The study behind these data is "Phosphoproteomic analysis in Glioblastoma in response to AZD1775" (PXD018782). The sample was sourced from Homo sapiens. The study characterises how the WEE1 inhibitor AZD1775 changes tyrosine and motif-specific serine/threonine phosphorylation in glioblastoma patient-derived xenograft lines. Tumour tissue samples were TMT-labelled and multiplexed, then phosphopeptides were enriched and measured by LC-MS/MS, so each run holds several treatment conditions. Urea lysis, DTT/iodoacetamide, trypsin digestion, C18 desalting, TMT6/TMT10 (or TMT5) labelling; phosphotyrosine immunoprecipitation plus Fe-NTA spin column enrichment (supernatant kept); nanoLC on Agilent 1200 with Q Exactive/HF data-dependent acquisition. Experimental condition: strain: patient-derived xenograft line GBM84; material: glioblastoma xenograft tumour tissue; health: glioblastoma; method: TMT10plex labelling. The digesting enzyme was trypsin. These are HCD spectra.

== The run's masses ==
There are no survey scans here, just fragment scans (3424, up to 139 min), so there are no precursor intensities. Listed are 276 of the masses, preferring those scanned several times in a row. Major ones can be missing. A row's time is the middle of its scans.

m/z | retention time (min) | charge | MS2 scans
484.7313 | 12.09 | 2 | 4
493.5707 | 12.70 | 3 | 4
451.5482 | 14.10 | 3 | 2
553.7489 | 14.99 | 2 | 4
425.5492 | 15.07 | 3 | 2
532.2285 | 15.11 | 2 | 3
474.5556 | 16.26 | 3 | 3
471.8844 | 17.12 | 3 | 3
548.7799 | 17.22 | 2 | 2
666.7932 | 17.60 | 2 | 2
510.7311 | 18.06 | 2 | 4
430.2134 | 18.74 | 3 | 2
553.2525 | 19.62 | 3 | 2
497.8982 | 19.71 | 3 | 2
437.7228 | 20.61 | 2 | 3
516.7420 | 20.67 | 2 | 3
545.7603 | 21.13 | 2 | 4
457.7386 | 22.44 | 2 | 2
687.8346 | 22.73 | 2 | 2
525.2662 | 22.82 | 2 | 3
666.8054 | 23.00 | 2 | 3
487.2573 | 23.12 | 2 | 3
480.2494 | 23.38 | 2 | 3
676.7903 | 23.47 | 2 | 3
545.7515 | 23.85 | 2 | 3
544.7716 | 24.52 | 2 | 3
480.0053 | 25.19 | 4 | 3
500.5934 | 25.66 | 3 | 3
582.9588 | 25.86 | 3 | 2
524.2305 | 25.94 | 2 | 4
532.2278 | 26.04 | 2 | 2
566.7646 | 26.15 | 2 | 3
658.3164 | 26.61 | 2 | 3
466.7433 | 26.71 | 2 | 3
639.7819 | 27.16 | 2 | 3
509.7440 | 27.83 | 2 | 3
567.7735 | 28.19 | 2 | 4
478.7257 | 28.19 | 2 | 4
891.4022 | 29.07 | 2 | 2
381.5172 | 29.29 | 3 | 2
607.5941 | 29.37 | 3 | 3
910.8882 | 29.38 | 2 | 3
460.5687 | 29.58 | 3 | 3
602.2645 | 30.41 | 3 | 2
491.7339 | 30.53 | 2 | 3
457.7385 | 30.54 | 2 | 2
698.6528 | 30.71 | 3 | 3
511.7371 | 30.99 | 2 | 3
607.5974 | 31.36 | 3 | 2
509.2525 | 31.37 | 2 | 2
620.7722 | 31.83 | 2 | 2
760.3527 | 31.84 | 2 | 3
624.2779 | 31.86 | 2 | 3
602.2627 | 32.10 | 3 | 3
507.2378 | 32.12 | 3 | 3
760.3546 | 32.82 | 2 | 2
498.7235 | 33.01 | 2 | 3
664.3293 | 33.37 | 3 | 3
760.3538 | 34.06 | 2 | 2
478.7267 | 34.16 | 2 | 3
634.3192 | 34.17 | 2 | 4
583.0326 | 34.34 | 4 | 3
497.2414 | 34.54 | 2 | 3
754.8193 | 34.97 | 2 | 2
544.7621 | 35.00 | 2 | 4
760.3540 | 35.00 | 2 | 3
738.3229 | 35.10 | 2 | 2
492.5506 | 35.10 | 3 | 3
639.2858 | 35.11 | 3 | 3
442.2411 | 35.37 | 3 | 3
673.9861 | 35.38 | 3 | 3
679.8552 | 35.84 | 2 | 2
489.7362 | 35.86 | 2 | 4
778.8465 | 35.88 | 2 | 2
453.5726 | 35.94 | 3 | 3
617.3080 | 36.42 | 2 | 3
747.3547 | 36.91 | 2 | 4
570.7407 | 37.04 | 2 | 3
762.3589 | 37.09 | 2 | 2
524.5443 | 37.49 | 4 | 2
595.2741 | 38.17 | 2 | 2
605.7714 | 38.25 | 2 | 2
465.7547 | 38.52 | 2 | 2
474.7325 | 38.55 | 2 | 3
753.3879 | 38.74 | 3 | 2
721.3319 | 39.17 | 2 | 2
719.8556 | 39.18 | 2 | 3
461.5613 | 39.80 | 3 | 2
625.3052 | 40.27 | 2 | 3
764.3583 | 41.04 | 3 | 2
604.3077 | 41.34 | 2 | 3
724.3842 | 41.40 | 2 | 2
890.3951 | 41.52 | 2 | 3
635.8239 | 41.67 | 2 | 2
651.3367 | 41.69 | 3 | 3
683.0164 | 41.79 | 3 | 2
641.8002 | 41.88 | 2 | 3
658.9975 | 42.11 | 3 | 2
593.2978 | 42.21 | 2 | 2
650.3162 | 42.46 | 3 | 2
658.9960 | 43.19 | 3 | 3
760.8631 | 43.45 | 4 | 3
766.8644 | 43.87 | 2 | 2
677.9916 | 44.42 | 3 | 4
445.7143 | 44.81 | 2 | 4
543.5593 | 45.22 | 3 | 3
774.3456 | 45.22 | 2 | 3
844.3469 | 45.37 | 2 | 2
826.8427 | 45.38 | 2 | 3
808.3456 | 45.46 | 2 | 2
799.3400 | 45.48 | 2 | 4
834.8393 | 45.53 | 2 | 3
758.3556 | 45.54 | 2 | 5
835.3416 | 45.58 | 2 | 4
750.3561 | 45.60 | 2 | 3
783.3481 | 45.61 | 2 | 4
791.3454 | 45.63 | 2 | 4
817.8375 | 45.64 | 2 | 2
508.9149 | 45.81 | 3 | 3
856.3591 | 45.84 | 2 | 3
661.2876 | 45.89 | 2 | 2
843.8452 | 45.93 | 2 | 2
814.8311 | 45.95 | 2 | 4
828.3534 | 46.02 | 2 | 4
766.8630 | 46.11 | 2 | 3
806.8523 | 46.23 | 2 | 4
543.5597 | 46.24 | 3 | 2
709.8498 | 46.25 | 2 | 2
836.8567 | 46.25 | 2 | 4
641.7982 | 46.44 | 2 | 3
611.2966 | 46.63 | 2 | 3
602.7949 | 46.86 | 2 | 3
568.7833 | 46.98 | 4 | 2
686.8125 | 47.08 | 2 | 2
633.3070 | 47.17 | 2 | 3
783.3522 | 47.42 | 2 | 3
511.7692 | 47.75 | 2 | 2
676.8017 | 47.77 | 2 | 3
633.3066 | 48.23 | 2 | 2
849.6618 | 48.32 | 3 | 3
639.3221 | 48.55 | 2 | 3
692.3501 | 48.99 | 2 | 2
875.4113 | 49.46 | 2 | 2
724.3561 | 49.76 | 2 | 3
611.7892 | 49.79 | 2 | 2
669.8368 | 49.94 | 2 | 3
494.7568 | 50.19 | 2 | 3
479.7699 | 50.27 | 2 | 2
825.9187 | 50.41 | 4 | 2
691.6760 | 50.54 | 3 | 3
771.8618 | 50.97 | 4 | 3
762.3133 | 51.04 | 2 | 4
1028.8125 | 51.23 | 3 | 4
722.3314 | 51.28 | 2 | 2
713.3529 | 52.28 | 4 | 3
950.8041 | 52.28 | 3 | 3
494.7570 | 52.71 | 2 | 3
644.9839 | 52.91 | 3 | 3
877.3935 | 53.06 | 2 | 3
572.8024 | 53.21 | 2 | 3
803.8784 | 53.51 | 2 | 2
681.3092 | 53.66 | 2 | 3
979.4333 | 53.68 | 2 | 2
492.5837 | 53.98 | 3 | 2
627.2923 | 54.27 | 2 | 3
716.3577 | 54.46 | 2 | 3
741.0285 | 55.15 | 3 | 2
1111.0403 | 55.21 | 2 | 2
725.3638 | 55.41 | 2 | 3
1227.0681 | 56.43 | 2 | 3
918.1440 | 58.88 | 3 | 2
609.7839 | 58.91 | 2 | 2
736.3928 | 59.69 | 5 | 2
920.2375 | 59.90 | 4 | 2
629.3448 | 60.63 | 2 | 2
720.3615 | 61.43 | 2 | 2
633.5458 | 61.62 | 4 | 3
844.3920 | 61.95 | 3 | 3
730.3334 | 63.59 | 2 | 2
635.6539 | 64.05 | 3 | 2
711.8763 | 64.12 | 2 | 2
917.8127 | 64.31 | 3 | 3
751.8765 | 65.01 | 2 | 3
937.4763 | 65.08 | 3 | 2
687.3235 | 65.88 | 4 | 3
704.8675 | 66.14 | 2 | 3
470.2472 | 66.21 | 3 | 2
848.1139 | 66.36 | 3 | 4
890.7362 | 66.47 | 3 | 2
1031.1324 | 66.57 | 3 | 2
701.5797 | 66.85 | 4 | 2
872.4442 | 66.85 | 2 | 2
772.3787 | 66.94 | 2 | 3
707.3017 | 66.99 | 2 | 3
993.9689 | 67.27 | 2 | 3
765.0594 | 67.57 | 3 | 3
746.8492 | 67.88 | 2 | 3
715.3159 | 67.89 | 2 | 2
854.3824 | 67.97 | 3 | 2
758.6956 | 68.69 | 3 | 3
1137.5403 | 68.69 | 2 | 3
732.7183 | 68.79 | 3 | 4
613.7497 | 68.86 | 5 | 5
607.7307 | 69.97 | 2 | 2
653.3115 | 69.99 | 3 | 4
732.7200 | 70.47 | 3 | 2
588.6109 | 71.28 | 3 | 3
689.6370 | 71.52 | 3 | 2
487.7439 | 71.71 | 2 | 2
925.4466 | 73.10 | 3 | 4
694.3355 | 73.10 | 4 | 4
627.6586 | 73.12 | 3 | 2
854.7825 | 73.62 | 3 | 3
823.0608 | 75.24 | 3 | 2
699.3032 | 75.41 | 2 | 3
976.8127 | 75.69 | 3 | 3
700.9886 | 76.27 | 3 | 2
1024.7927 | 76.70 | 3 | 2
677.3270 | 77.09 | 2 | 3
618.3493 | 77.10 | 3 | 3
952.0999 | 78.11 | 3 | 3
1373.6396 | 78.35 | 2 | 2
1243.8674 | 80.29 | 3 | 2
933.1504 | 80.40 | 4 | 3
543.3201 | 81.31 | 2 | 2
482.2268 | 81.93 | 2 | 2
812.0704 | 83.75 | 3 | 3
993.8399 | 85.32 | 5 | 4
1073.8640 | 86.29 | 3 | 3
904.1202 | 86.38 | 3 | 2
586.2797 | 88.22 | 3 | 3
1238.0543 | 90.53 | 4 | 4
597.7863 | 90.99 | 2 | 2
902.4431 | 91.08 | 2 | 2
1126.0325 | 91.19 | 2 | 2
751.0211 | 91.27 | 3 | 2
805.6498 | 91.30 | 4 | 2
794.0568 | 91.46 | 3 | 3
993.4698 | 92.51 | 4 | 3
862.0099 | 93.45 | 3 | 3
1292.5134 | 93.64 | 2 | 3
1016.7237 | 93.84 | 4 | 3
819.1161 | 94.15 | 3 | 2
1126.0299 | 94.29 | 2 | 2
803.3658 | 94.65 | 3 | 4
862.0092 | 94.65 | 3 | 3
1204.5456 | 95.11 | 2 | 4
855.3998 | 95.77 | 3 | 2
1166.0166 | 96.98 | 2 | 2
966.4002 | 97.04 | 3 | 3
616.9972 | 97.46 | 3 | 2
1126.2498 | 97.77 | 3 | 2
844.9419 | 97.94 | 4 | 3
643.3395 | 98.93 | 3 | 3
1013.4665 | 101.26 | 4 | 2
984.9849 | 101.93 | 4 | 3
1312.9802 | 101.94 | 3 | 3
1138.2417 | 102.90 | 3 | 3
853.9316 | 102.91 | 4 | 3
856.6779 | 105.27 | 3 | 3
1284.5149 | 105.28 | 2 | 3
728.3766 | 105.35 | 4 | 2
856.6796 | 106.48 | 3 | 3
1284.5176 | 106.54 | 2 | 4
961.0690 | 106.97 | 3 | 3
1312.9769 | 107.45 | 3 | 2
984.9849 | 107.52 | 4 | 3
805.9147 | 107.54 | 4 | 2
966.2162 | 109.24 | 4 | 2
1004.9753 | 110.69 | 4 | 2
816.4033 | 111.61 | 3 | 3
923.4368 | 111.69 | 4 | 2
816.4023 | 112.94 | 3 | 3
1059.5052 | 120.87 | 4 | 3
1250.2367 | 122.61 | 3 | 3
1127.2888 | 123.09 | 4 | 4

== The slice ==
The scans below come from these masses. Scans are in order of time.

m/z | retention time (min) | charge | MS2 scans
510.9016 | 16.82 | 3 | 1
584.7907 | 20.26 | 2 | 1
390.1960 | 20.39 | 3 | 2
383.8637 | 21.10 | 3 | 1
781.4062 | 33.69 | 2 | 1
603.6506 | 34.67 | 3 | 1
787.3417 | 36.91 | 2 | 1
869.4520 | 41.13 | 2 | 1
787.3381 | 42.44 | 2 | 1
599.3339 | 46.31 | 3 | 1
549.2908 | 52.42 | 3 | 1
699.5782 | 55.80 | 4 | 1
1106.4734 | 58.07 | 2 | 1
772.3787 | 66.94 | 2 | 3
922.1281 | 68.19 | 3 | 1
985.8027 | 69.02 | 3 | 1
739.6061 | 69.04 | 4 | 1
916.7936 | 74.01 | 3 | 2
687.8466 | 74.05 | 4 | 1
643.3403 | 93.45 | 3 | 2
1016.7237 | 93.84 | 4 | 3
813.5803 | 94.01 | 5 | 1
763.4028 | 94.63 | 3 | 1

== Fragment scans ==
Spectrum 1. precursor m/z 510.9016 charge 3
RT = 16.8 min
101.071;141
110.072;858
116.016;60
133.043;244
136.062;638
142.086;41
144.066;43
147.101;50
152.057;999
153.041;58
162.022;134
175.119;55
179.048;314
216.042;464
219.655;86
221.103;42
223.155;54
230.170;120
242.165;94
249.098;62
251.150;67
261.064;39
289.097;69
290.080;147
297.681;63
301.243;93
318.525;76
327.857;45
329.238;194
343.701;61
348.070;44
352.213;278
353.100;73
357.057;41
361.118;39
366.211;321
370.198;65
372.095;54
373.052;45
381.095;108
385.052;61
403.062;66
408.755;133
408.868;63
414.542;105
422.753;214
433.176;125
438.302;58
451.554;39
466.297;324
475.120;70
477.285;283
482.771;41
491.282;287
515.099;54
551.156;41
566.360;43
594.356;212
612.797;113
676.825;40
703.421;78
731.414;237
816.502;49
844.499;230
Possible peptides: {"(+229.16)-VHQHIHY(+79.97)QC(+57.02)": "very high"}
Fragment ions: 101.071 immonium Q, 110.072 immonium H, 133.043 immonium C(cam), 179.048 y1, 216.042 immonium Y(ph), 223.155 int(HI-CO), 230.170 intact tag, 251.150 int(HI), 289.097 y2-H2O, 290.080 y2-NH3, 297.681 b3++, 301.243 a1, 329.238 b1, 353.100 int(HY(+79.97)-CO), 366.211 b4++, 372.095 int(Y(+79.97)Q), 381.095 int(HY(+79.97)), 422.753 b5++, 438.302 a2, 466.297 b2, 482.771 b6-NH3++, 491.282 b6++, 566.360 a3, 594.356 b3, 612.797 b7++, 676.825 b8++, 703.421 a4, 731.414 b4, 816.502 a5, 844.499 b5

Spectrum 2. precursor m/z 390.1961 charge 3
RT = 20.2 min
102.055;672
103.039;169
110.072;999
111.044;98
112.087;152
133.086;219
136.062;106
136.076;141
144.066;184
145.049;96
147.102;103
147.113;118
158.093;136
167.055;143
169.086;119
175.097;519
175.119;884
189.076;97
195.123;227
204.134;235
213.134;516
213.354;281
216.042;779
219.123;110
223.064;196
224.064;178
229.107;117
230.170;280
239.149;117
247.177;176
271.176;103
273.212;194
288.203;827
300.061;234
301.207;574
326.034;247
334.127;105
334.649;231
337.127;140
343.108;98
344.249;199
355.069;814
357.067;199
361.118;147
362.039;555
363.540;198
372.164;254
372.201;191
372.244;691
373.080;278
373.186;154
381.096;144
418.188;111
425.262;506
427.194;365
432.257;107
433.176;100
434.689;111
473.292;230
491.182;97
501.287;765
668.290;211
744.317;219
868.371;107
Possible peptides: {"(+229.16)-AAEY(+79.97)HLR": "very high"}
Fragment ions: 102.055 immonium E, 110.072 immonium H, 112.087 immonium R-NH3, 136.076 immonium Y, 158.093 y1-NH3, 175.119 y1, 213.134 y3++, 216.042 immonium Y(ph), 230.170 intact tag, 271.176 y2-NH3, 273.212 a1, 288.203 y2, 301.207 b1, 334.649 y4++, 344.249 a2, 355.069 int(EY(+79.97)-H2O), 372.244 b2, 373.080 int(EY(+79.97)), 381.096 int(Y(+79.97)H), 425.262 y3, 434.689 y6++, 473.292 a3, 501.287 b3, 668.290 y4, 744.317 b4, 868.371 y6

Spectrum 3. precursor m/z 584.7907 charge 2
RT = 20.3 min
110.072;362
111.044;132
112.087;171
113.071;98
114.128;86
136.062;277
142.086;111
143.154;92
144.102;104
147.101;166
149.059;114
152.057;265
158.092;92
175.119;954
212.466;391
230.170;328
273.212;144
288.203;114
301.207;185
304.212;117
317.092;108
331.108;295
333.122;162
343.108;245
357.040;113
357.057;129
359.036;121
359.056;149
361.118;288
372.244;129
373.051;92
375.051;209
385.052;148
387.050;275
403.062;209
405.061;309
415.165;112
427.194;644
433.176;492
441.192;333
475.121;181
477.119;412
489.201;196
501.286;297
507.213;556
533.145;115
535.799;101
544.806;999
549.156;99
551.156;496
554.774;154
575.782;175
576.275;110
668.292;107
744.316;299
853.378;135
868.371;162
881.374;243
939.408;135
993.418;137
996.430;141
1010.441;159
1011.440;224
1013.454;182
The same neutral mass as scan 2, in a different charge state and at about the same time. Shared peaks include that scan's b1, b2, b3, b4, y1, y2, y4 and y6.
Possible peptides: {"(+229.16)-AAEY(+79.97)HLR": "very high"}
Fragment ions: 110.072 immonium H, 112.087 immonium R-NH3, 158.092 y1-NH3, 175.119 y1, 230.170 intact tag, 273.212 a1, 288.203 y2, 301.207 b1, 372.244 b2, 441.192 b5++, 501.286 b3, 535.799 precursor-H3PO4++, 575.782 precursor-H2O++, 576.275 precursor-NH3++, 668.292 y4, 744.316 b4, 853.378 a5, 868.371 y6, 881.374 b5

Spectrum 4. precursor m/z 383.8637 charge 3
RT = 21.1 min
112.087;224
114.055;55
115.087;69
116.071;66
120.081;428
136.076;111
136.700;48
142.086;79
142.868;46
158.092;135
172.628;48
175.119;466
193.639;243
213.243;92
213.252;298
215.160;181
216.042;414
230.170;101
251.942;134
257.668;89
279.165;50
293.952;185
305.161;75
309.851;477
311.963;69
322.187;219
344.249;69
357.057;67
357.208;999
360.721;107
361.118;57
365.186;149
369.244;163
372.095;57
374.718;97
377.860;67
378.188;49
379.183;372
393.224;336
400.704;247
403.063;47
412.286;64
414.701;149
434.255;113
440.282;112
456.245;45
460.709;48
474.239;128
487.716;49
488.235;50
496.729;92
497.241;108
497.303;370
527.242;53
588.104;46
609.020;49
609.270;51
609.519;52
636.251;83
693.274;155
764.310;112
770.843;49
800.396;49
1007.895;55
Possible peptides: {"(+229.16)-RAGY(+79.97)AFR": "very high"}
Fragment ions: 112.087 immonium R-NH3, 120.081 immonium F, 136.076 immonium Y, 158.092 y1-NH3, 175.119 y1, 193.639 b1++, 216.042 immonium Y(ph), 230.170 intact tag, 257.668 b3++, 305.161 y2-NH3, 322.187 y2, 372.095 int(AGY(+79.97)), 377.860 precursor-H2O+++, 378.188 precursor-NH3+++, 379.183 b4++, 393.224 y3, 414.701 b5++, 440.282 b2-NH3, 488.235 b6++, 497.303 b3-NH3, 636.251 y4, 693.274 y5, 764.310 y6

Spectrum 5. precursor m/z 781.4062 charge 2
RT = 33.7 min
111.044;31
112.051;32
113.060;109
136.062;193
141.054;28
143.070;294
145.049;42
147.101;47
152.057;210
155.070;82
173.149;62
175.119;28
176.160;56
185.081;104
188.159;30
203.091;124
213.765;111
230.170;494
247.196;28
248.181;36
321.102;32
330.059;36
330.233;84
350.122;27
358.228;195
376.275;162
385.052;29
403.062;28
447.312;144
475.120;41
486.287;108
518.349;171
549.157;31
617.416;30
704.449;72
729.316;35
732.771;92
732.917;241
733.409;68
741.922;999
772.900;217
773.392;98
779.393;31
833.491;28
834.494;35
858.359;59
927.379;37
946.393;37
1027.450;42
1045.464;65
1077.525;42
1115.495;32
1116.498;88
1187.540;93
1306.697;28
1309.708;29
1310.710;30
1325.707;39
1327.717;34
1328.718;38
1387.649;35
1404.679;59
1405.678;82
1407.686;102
Possible peptides: {"(+229.16)-QQY(+79.97)ESVAAK(+229.16)": "very high"}
Fragment ions: 230.170 intact tag, 330.233 a1, 358.228 b1, 376.275 y1, 447.312 y2, 486.287 b2, 518.349 y3, 617.416 y4, 704.449 y5, 729.316 b3, 833.491 y6, 858.359 b4, 927.379 b5-H2O, 1115.495 b7

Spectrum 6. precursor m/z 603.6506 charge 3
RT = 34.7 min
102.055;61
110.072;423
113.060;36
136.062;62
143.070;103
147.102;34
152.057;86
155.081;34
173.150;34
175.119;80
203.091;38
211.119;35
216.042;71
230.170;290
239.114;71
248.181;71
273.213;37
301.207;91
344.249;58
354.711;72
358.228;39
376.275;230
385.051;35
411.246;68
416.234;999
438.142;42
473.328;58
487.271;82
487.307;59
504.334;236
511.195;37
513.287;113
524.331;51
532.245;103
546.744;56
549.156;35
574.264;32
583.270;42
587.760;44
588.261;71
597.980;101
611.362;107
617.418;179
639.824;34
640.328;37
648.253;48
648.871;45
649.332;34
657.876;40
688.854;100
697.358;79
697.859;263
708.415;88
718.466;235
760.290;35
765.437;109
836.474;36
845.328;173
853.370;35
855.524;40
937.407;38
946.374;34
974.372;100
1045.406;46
Possible peptides: {"(+229.16)-ADPPY(+79.97)THTIQK(+229.16)": "very high"}
Fragment ions: 110.072 immonium H, 211.119 int(TH-CO), 216.042 immonium Y(ph), 230.170 intact tag, 239.114 int(TH), 273.213 a1, 301.207 b1, 376.275 y1, 416.234 b2, 438.142 int(PPY(+79.97)), 487.307 y2-NH3, 504.334 y2, 513.287 b3, 587.760 b8-H2O++, 597.980 precursor-NH3+++, 617.418 y3, 639.824 y8-H2O++, 640.328 y8-H2O++ iso1, 697.358 y9++, 718.466 y4, 853.370 b5, 855.524 y5

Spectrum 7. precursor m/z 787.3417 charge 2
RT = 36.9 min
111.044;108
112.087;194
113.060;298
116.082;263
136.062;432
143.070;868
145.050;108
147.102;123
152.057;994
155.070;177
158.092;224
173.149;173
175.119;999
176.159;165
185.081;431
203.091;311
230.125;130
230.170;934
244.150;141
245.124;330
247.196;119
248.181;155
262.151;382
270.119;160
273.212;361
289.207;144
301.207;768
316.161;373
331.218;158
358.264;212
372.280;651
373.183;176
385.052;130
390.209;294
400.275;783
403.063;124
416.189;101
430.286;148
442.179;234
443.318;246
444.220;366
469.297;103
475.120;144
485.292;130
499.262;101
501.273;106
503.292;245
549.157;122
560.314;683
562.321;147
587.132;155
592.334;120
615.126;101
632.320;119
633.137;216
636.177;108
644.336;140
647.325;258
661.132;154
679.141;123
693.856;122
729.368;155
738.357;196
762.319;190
Possible peptides: {"(+229.16)-AVC(+57.02)S(+79.97)TY(+79.97)LQSR": "low", "(+229.16)-AVC(+57.02)ST(+79.97)Y(+79.97)LQSR": "low", "(+229.16)-AVC(+57.02)S(+79.97)T(+79.97)YLQSR": "very low"}
Same sequence; the site is what is uncertain.
Fragment ions for the leading candidate: 112.087 immonium R-NH3, 158.092 y1-NH3, 175.119 y1, 230.170 intact tag, 245.124 y2-NH3, 262.151 y2, 273.212 a1, 301.207 b1, 372.280 a2, 373.183 y3-NH3, 390.209 y3, 400.275 b2, 503.292 y4

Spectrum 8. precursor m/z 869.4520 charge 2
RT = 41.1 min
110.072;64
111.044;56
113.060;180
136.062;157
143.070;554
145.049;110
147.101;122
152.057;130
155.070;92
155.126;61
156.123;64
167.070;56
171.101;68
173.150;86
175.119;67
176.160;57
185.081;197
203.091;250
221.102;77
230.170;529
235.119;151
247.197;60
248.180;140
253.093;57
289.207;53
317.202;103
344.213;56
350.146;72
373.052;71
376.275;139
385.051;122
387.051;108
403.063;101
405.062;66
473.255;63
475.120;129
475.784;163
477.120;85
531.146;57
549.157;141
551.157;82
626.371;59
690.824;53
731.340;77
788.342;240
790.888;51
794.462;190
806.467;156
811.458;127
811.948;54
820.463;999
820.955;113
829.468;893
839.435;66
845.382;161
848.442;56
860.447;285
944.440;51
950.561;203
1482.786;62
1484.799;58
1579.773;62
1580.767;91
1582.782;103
Possible peptides: {"(+229.16)-SLY(+79.97)DRPASYK(+229.16)": "very high"}
Fragment ions: 230.170 intact tag, 289.207 a1, 317.202 b1, 376.275 y1, 475.784 y6++, 626.371 y3, 788.342 b4, 794.462 y5, 820.463 precursor-H3PO4++, 860.447 precursor-H2O++, 944.440 b5, 950.561 y6

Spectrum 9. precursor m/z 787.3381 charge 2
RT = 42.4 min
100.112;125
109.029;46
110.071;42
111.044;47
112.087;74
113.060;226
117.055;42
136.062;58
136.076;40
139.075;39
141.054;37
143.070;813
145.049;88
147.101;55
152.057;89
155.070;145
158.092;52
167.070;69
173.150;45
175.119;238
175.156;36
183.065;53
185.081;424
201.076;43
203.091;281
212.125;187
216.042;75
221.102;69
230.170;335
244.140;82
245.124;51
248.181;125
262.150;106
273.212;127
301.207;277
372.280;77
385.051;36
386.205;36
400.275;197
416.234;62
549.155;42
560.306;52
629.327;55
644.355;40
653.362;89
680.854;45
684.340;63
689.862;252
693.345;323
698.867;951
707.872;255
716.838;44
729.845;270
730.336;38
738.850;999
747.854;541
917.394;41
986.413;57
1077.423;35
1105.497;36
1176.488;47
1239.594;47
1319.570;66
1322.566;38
Possible peptides: {"(+229.16)-AVC(+57.02)S(+79.97)TY(+79.97)LQSR": "moderate", "(+229.16)-AVC(+57.02)ST(+79.97)Y(+79.97)LQSR": "very low"}
Same sequence; the site is what is uncertain.
Fragment ions for the leading candidate: 112.087 immonium R-NH3, 136.076 immonium Y, 158.092 y1-NH3, 175.119 y1, 216.042 immonium Y(ph), 230.170 intact tag, 244.140 y2-H2O, 245.124 y2-NH3, 262.150 y2, 273.212 a1, 301.207 b1, 372.280 a2, 400.275 b2, 560.306 b3, 629.327 b4-H3PO4

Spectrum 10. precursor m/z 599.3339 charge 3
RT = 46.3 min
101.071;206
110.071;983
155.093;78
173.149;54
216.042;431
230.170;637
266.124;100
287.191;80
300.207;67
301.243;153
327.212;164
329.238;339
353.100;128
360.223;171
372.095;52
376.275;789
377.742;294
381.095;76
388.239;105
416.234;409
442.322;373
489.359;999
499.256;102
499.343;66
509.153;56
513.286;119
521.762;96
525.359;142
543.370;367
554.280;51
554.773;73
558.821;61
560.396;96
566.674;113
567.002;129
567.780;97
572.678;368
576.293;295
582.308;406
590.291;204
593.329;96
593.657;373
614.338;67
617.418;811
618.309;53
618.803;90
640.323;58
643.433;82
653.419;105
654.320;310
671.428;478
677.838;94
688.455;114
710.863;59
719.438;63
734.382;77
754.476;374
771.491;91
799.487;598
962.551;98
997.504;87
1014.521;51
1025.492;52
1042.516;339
Possible peptides: {"(+229.16)-FLY(+79.97)EVFAQLK(+229.16)": "low"}
Fragment ions: 101.071 immonium Q, 216.042 immonium Y(ph), 230.170 intact tag, 376.275 y1, 489.359 y2, 566.674 precursor-H3PO4+++, 593.329 precursor-H2O+++, 593.657 precursor-NH3+++, 617.418 y3, 671.428 y4-NH3, 688.455 y4

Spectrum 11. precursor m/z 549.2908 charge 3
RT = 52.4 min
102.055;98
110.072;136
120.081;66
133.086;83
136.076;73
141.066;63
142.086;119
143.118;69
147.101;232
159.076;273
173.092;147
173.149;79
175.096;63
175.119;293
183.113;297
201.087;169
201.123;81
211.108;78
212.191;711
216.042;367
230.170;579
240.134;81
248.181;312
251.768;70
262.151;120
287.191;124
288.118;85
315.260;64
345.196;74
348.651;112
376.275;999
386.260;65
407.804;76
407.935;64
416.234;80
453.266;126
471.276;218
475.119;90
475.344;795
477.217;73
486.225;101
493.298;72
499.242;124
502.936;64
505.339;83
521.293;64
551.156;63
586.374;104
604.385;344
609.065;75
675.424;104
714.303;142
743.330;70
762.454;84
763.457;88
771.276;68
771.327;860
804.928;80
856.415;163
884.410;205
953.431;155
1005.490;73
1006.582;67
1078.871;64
Possible peptides: {"(+229.16)-GPSY(+79.97)GLSAEVK(+229.16)": "very high"}
Fragment ions: 102.055 immonium E, 136.076 immonium Y, 216.042 immonium Y(ph), 230.170 intact tag, 287.191 b1, 288.118 int(SAE), 376.275 y1, 453.266 b3-H2O, 471.276 b3, 475.344 y2, 586.374 y3-H2O, 604.385 y3, 675.424 y4, 714.303 b4, 743.330 a5, 762.454 y5, 771.327 b5, 856.415 a6, 884.410 b6, 953.431 b7-H2O

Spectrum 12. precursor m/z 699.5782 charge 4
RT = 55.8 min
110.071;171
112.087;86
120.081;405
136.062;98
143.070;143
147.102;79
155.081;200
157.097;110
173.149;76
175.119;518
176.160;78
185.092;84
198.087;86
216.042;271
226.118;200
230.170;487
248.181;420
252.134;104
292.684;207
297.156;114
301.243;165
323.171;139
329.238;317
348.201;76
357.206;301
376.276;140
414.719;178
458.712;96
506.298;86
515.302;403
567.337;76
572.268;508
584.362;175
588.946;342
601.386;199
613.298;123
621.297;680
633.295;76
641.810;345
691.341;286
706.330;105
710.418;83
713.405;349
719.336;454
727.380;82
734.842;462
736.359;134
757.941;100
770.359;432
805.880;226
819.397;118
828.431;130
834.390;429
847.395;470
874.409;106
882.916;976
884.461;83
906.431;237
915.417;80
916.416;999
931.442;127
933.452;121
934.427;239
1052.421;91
Possible peptides: {"(+229.16)-VY(+79.97)FQSPPGAAGEGPGGADDEGPVRR": "very high"}
Fragment ions: 112.087 immonium R-NH3, 120.081 immonium F, 155.081 int(PG), 157.097 int(SP-CO), 175.119 y1, 185.092 int(SP), 216.042 immonium Y(ph), 226.118 int(PGA), 230.170 intact tag, 252.134 int(PPG), 292.684 y5++, 297.156 int(PGAA), 301.243 a1, 323.171 int(PPGA), 329.238 b1, 348.201 y6-H2O++, 357.206 y6++, 414.719 y7++, 567.337 y5-NH3, 572.268 b2, 584.362 y5, 588.946 y19+++, 613.298 y12++, 621.297 y20+++, 633.295 y13-NH3++, 641.810 y13++, 691.341 a3, 706.330 y14++, 713.405 y6, 719.336 b3, 734.842 y15++, 770.359 y16++, 805.880 y17++, 819.397 a4, 828.431 y7, 834.390 y18++, 847.395 b4, 874.409 y19-NH3++, 882.916 y19++, 906.431 a5, 916.416 b5-H2O, 931.442 y20++, 934.427 b5

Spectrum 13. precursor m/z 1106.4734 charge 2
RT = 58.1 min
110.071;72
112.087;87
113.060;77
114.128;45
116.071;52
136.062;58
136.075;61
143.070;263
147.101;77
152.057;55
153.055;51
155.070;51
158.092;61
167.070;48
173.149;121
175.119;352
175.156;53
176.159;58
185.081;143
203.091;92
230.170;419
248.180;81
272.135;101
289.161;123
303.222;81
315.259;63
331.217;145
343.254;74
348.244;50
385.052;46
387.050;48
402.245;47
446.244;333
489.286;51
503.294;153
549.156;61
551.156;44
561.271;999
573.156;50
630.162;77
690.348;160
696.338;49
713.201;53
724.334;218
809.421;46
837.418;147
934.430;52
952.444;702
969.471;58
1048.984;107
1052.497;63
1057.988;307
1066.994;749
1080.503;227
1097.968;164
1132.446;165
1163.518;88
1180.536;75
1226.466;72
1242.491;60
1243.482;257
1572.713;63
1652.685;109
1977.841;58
Possible peptides: {"(+229.16)-TDDYLDQPC(+57.02)Y(+79.97)ETINR": "very high"}
Fragment ions: 112.087 immonium R-NH3, 136.075 immonium Y, 158.092 y1-NH3, 175.119 y1, 230.170 intact tag, 272.135 y2-NH3, 289.161 y2, 303.222 a1, 331.217 b1, 402.245 y3, 446.244 b2, 503.294 y4, 561.271 b3, 630.162 int(PC(+57.02)Y(+79.97)E), 696.338 a4, 724.334 b4, 809.421 a5, 837.418 b5, 934.430 b6-H2O, 952.444 b6, 1080.503 b7, 1097.968 precursor-NH3++, 1132.446 y8, 1242.491 y9-H2O, 1243.482 y9-NH3

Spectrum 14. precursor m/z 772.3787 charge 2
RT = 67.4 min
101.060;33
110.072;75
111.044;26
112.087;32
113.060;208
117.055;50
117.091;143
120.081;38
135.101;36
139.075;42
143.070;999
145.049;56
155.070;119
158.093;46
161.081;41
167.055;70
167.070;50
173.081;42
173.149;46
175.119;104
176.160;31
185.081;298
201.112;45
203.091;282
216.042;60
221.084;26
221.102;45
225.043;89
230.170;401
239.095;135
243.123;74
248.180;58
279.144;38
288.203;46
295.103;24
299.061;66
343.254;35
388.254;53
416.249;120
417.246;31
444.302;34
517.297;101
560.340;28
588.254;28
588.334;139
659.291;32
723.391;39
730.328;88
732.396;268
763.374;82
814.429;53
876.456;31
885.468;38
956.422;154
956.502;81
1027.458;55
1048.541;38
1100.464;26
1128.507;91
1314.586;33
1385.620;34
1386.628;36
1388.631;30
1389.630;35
Possible peptides: {"(+229.16)-WTAPEAALY(+79.97)GR": "very high"}
Fragment ions: 112.087 immonium R-NH3, 158.093 y1-NH3, 175.119 y1, 216.042 immonium Y(ph), 230.170 intact tag, 388.254 a1, 416.249 b1, 517.297 b2, 560.340 a3, 588.254 y4, 588.334 b3, 659.291 y5, 723.391 precursor-H3PO4++, 730.328 y6, 763.374 precursor-H2O++, 814.429 b5, 885.468 b6, 956.422 y8, 956.502 b7, 1027.458 y9, 1128.507 y10

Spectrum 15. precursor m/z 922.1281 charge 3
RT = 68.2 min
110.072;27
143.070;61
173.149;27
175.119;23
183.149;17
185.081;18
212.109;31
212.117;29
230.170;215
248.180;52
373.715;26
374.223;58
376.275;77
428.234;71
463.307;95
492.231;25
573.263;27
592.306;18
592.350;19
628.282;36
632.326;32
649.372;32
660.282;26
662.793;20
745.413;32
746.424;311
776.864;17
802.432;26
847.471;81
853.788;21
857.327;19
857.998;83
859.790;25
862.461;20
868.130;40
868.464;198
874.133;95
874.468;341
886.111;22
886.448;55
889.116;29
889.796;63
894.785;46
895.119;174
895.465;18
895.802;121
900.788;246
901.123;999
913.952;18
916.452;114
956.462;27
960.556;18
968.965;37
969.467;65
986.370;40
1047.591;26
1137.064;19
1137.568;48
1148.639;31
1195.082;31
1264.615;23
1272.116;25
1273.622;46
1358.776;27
Possible peptides: {"(+229.16)-M(+15.99)DY(+79.97)GEELRSPITSLTPGESK(+229.16)": "high"}
Fragment ions: 230.170 intact tag, 373.715 y5++, 376.275 y1, 428.234 b2-CH4SO, 463.307 y2, 492.231 b2, 592.350 y3, 649.372 y4, 660.282 b8++, 746.424 y5, 847.471 y6, 857.327 b5-CH4SO, 857.998 y14++, 900.788 precursor-CH4SO+++, 916.452 precursor-NH3+++, 960.556 y7, 986.370 b6-CH4SO, 1047.591 y8, 1137.064 y18++, 1137.568 y18++ iso1, 1148.639 y9, 1358.776 y11

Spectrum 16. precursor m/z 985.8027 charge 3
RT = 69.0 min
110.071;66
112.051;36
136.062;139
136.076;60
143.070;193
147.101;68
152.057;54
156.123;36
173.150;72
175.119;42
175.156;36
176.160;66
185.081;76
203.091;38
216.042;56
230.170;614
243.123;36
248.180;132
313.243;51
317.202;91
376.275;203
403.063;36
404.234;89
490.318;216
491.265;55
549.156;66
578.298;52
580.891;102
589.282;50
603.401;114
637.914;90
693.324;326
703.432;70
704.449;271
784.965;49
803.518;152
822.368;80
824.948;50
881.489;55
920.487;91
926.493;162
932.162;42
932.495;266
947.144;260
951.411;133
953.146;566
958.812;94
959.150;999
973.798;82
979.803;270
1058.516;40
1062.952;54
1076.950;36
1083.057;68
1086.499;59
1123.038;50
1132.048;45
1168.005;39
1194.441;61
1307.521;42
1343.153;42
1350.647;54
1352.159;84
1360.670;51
Possible peptides: {"(+229.16)-SSSSDEEY(+79.97)IY(+79.97)MNK(+229.16)VTINK(+229.16)": "very high"}
Fragment ions: 136.076 immonium Y, 216.042 immonium Y(ph), 230.170 intact tag, 317.202 b1, 376.275 y1, 404.234 b2, 490.318 y2, 491.265 b3, 578.298 b4, 580.891 y6++, 603.401 y3, 637.914 y7++, 693.324 b5, 703.432 y8++, 704.449 y4, 803.518 y5, 822.368 b6, 824.948 y9++, 881.489 y10++, 951.411 b7, 953.146 precursor-H3PO4+++, 979.803 precursor-H2O+++, 1058.516 y12-H2O++, 1076.950 b13++, 1123.038 y13-H2O++, 1132.048 y13++, 1168.005 b15-H2O++, 1194.441 b8, 1307.521 b9

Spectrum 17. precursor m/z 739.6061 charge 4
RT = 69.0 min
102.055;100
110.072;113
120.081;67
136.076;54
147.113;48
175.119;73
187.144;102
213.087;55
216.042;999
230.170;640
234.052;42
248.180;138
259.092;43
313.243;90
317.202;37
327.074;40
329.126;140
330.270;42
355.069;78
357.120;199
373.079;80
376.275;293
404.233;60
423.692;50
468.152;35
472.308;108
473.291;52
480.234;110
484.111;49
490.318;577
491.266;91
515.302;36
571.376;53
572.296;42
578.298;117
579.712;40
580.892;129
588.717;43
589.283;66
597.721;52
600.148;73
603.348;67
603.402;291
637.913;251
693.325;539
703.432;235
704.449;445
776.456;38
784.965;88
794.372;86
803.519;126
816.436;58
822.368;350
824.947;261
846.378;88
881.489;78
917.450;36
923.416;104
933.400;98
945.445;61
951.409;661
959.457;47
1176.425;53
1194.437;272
The same neutral mass as scan 16, at another charge and at about the same time. Recurring here: scan 16's y3, y4, y5, y6++, y7++, y8++, y9++ and y10++.
Possible peptides: {"(+229.16)-SSSSDEEY(+79.97)IY(+79.97)MNK(+229.16)VTINK(+229.16)": "very high"}
Fragment ions: 102.055 immonium E, 136.076 immonium Y, 216.042 immonium Y(ph), 230.170 intact tag, 259.092 int(EE), 317.202 b1, 329.126 int(Y(+79.97)I-CO), 355.069 int(EY(+79.97)-H2O), 357.120 int(Y(+79.97)I), 373.079 int(EY(+79.97)), 376.275 y1, 404.233 b2, 472.308 y2-H2O, 473.291 y2-NH3, 490.318 y2, 491.266 b3, 571.376 int(NK(+229.16)V), 578.298 b4, 580.892 y6++, 600.148 int(Y(+79.97)IY(+79.97)), 603.348 int(MNK(+229.16)), 603.402 y3, 637.913 y7++, 693.325 b5, 703.432 y8++, 704.449 y4, 794.372 a6, 803.519 y5, 816.436 y9-NH3++, 822.368 b6, 824.947 y9++, 846.378 int(Y(+79.97)MNK(+229.16)), 881.489 y10++, 923.416 a7, 933.400 b7-H2O, 951.409 b7, 1176.425 b8-H2O, 1194.437 b8

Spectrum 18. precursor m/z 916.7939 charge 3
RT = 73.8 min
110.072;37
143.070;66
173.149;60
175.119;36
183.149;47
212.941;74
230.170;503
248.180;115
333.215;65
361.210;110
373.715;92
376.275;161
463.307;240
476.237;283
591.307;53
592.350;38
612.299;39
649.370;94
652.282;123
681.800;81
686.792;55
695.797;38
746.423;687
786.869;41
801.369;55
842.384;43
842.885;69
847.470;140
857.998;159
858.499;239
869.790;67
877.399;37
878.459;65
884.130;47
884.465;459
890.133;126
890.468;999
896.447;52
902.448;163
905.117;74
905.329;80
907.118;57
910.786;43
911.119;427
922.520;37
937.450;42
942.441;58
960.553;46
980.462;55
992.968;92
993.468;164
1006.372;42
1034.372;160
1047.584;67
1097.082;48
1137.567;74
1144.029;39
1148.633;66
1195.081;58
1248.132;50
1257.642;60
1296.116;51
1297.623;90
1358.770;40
Compared with scan 15, the neutral mass is about 16.00 Da lighter. Shared peaks include scan 15's y5, y5++, y6, y7, y8, y9, y11 and y14++. Moved by the same mass, divided by the ion's charge: that scan's b2 to 476.237, b8++ to 652.282.
Possible peptides: {"(+229.16)-MDY(+79.97)GEELRSPITSLTPGESK(+229.16)": "very high"}
Fragment ions: 230.170 intact tag, 333.215 a1, 361.210 b1, 373.715 y5++, 376.275 y1, 463.307 y2, 476.237 b2, 592.350 y3, 649.370 y4, 652.282 b8++, 686.792 b9-H2O++, 695.797 b9++, 746.423 y5, 842.384 b12-H2O++, 842.885 b12-H2O++ iso1, 847.470 y6, 857.998 y14++, 858.499 y14++ iso1, 884.130 precursor-H3PO4+++, 905.329 b5, 910.786 precursor-H2O+++, 911.119 precursor-NH3+++, 922.520 y15++, 942.441 b14-H2O++, 960.553 y7, 992.968 b15-H2O++, 993.468 b15-H2O++ iso1, 1006.372 a6, 1034.372 b6, 1047.584 y8, 1148.633 y9, 1358.770 y11

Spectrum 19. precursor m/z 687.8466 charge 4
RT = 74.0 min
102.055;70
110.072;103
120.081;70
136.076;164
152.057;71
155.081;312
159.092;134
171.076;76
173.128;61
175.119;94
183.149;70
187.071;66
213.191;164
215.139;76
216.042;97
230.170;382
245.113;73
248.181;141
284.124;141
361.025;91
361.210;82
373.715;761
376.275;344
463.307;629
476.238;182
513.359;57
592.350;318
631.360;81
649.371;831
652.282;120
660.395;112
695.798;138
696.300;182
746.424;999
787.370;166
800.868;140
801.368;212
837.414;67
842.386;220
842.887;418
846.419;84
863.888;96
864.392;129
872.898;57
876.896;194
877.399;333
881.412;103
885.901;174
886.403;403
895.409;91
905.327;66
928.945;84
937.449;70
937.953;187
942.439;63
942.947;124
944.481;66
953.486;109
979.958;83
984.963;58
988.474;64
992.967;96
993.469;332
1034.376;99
The same neutral mass as scan 18, at another charge and at about the same time. The peaks in common include scan 18's b8++, b9++, y1, y2, y3, y4, y5 and y5++.
Possible peptides: {"(+229.16)-MDY(+79.97)GEELRSPITSLTPGESK(+229.16)": "very high"}
Fragment ions: 102.055 immonium E, 136.076 immonium Y, 155.081 int(PG), 187.071 int(GE), 215.139 int(IT), 216.042 immonium Y(ph), 230.170 intact tag, 284.124 int(PGE), 361.210 b1, 373.715 y5++, 376.275 y1, 463.307 y2, 476.238 b2, 592.350 y3, 631.360 y10++, 649.371 y4, 652.282 b8++, 695.798 b9++, 696.300 b9++ iso1, 746.424 y5, 800.868 b11++, 801.368 b11++ iso1, 842.386 b12-H2O++, 842.887 b12-H2O++ iso1, 885.901 b13-H2O++, 905.327 b5, 942.439 b14-H2O++, 942.947 b14-H2O++ iso1, 992.967 b15-H2O++, 1034.376 b6

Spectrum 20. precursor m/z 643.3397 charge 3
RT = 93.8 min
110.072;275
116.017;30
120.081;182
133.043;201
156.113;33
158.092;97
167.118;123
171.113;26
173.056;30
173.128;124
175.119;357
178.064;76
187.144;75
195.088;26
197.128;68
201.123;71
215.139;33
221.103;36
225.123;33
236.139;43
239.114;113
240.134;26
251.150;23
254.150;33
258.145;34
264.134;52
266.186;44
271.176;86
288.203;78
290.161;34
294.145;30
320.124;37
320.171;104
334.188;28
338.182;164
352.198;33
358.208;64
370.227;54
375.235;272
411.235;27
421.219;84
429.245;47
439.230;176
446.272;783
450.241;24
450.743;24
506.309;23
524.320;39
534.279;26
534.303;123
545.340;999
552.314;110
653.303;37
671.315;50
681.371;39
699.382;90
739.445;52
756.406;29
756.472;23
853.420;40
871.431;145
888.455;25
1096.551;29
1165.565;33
Possible peptides: no confident match

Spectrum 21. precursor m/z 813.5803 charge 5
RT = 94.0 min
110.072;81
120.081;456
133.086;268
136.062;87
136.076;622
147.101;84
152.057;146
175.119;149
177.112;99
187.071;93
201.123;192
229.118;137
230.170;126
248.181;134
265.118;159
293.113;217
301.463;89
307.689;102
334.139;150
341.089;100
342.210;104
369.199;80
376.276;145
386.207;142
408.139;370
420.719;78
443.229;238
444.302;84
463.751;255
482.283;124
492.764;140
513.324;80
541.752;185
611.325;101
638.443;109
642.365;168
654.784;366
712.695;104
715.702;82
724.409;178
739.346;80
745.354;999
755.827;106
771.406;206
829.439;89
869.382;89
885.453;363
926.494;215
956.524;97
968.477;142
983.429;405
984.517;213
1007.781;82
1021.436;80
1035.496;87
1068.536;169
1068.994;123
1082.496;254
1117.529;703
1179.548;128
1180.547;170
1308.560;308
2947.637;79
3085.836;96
Possible peptides: {"(+229.16)-TLS(+79.97)EENVYEDILDPPMK(+229.16)ENPY(+79.97)EDIELHGR": "very high"}
Fragment ions: 110.072 immonium H, 136.076 immonium Y, 175.119 y1, 201.123 int(DI-CO), 229.118 int(DI), 230.170 intact tag, 265.118 int(YE-CO), 293.113 int(YE), 341.089 int(PY(+79.97)), 369.199 y3, 408.139 int(YED), 444.302 b2, 482.283 y4, 513.324 b3-H3PO4, 611.325 y5, 642.365 b4-H3PO4, 654.784 y10++, 724.409 y6, 745.354 y16+++, 771.406 b5-H3PO4, 829.439 int(PMK(+229.16)EN), 869.382 b5, 885.453 b6-H3PO4, 926.494 int(PPMK(+229.16)EN), 968.477 y8, 983.429 b6, 984.517 b7-H3PO4, 1068.994 y15++, 1082.496 b7, 1117.529 y16++, 1308.560 y10

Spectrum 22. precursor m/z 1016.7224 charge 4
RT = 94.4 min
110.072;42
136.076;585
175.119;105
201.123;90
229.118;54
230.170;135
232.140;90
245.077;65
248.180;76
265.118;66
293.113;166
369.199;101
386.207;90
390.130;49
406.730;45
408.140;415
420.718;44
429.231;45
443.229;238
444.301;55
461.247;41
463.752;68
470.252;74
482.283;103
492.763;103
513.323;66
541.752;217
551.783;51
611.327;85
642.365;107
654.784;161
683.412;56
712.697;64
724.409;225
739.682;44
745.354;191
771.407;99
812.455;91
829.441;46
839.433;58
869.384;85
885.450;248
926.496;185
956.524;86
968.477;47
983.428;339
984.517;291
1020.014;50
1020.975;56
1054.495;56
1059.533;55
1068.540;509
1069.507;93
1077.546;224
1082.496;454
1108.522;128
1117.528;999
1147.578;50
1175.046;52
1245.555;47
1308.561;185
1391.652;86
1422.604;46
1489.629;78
The same neutral mass as scan 21, at another charge and at about the same time. Shared peaks include scan 21's y4, y5, y6, y8, y10, y10++, y16++ and y16+++.
Possible peptides: {"(+229.16)-TLS(+79.97)EENVYEDILDPPMK(+229.16)ENPY(+79.97)EDIELHGR": "high", "(+229.16)-T(+79.97)LSEENVYEDILDPPMK(+229.16)ENPY(+79.97)EDIELHGR": "very low"}
Same sequence; the site is what is uncertain.
Fragment ions for the leading candidate: 110.072 immonium H, 136.076 immonium Y, 175.119 y1, 201.123 int(DI-CO), 229.118 int(DI), 230.170 intact tag, 232.140 y2, 245.077 int(ED), 265.118 int(YE-CO), 293.113 int(YE), 369.199 y3, 390.130 int(YED-H2O), 408.140 int(YED), 444.301 b2, 482.283 y4, 513.323 b3-H3PO4, 611.327 y5, 642.365 b4-H3PO4, 654.784 y10++, 683.412 int(PPMK(+229.16)), 724.409 y6, 745.354 y16+++, 771.407 b5-H3PO4, 812.455 int(PPMK(+229.16)E), 829.441 int(PMK(+229.16)EN), 839.433 y7, 869.384 b5, 885.450 b6-H3PO4, 926.496 int(PPMK(+229.16)EN), 968.477 y8, 983.428 b6, 984.517 b7-H3PO4, 1054.495 a7, 1082.496 b7, 1108.522 y16-H2O++, 1117.528 y16++, 1147.578 b8-H3PO4, 1175.046 y17++, 1245.555 b8, 1308.561 y10, 1391.652 b10-H3PO4, 1422.604 y11, 1489.629 b10

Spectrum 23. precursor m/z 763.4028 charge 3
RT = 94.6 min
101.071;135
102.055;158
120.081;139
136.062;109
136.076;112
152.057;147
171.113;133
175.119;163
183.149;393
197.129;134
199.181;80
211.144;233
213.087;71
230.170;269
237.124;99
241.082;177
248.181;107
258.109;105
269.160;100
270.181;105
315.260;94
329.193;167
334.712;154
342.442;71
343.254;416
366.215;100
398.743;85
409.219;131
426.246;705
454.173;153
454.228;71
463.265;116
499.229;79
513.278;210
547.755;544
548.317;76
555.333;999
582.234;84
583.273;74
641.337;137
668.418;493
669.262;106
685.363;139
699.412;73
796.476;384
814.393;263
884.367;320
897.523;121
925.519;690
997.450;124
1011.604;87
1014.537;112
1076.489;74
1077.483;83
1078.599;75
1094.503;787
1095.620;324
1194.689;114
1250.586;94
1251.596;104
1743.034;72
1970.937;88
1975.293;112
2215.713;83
Possible peptides: {"(+229.16)-LPDLQEIGVPLY(+79.97)QSPPGR": "very high"}
Fragment ions: 101.071 immonium Q, 102.055 immonium E, 136.076 immonium Y, 171.113 int(IG), 175.119 y1, 183.149 int(PL-CO), 197.129 int(VP), 211.144 int(PL), 213.087 int(PD), 230.170 intact tag, 258.109 int(QE), 270.181 int(IGV), 315.260 a1, 329.193 y3, 343.254 b1, 409.219 y4-NH3, 426.246 y4, 454.173 int(PLY(+79.97)), 454.228 int(PDLQ), 499.229 y8++, 513.278 y5, 547.755 y9++, 555.333 b3, 582.234 int(PLY(+79.97)Q), 583.273 int(PDLQE), 641.337 y6, 668.418 b4, 669.262 int(PLY(+79.97)QS), 796.476 b5, 884.367 y7, 897.523 a6, 925.519 b6, 997.450 y8, 1076.489 y9-H2O, 1077.483 y9-NH3, 1078.599 b8-NH3, 1094.503 y9, 1095.620 b8, 1194.689 b9, 1250.586 y11, 1251.596 y11 iso1

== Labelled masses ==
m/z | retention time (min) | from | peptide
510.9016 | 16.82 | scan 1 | (+229.16)-VHQHIHY(+79.97)QC(+57.02)
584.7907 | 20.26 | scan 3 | (+229.16)-AAEY(+79.97)HLR
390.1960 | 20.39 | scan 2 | (+229.16)-AAEY(+79.97)HLR
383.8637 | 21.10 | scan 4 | (+229.16)-RAGY(+79.97)AFR
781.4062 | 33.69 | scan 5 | (+229.16)-QQY(+79.97)ESVAAK(+229.16)
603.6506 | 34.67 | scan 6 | (+229.16)-ADPPY(+79.97)THTIQK(+229.16)
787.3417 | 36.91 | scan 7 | (+229.16)-AVC(+57.02)S(+79.97)TY(+79.97)LQSR (site uncertain)
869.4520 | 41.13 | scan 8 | (+229.16)-SLY(+79.97)DRPASYK(+229.16)
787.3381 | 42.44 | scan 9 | (+229.16)-AVC(+57.02)S(+79.97)TY(+79.97)LQSR (site uncertain)
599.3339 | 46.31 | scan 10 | (+229.16)-FLY(+79.97)EVFAQLK(+229.16) (only a guess)
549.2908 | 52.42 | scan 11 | (+229.16)-GPSY(+79.97)GLSAEVK(+229.16)
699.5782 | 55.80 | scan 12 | (+229.16)-VY(+79.97)FQSPPGAAGEGPGGADDEGPVRR
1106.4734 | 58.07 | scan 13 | (+229.16)-TDDYLDQPC(+57.02)Y(+79.97)ETINR
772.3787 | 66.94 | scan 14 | (+229.16)-WTAPEAALY(+79.97)GR
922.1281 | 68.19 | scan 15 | (+229.16)-M(+15.99)DY(+79.97)GEELRSPITSLTPGESK(+229.16)
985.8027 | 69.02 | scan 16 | (+229.16)-SSSSDEEY(+79.97)IY(+79.97)MNK(+229.16)VTINK(+229.16)
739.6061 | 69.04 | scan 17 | (+229.16)-SSSSDEEY(+79.97)IY(+79.97)MNK(+229.16)VTINK(+229.16)
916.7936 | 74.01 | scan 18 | (+229.16)-MDY(+79.97)GEELRSPITSLTPGESK(+229.16)
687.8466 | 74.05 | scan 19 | (+229.16)-MDY(+79.97)GEELRSPITSLTPGESK(+229.16)
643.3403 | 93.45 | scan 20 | not assigned
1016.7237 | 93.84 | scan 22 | (+229.16)-TLS(+79.97)EENVYEDILDPPMK(+229.16)ENPY(+79.97)EDIELHGR (site uncertain)
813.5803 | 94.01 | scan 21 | (+229.16)-TLS(+79.97)EENVYEDILDPPMK(+229.16)ENPY(+79.97)EDIELHGR
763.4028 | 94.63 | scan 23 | (+229.16)-LPDLQEIGVPLY(+79.97)QSPPGR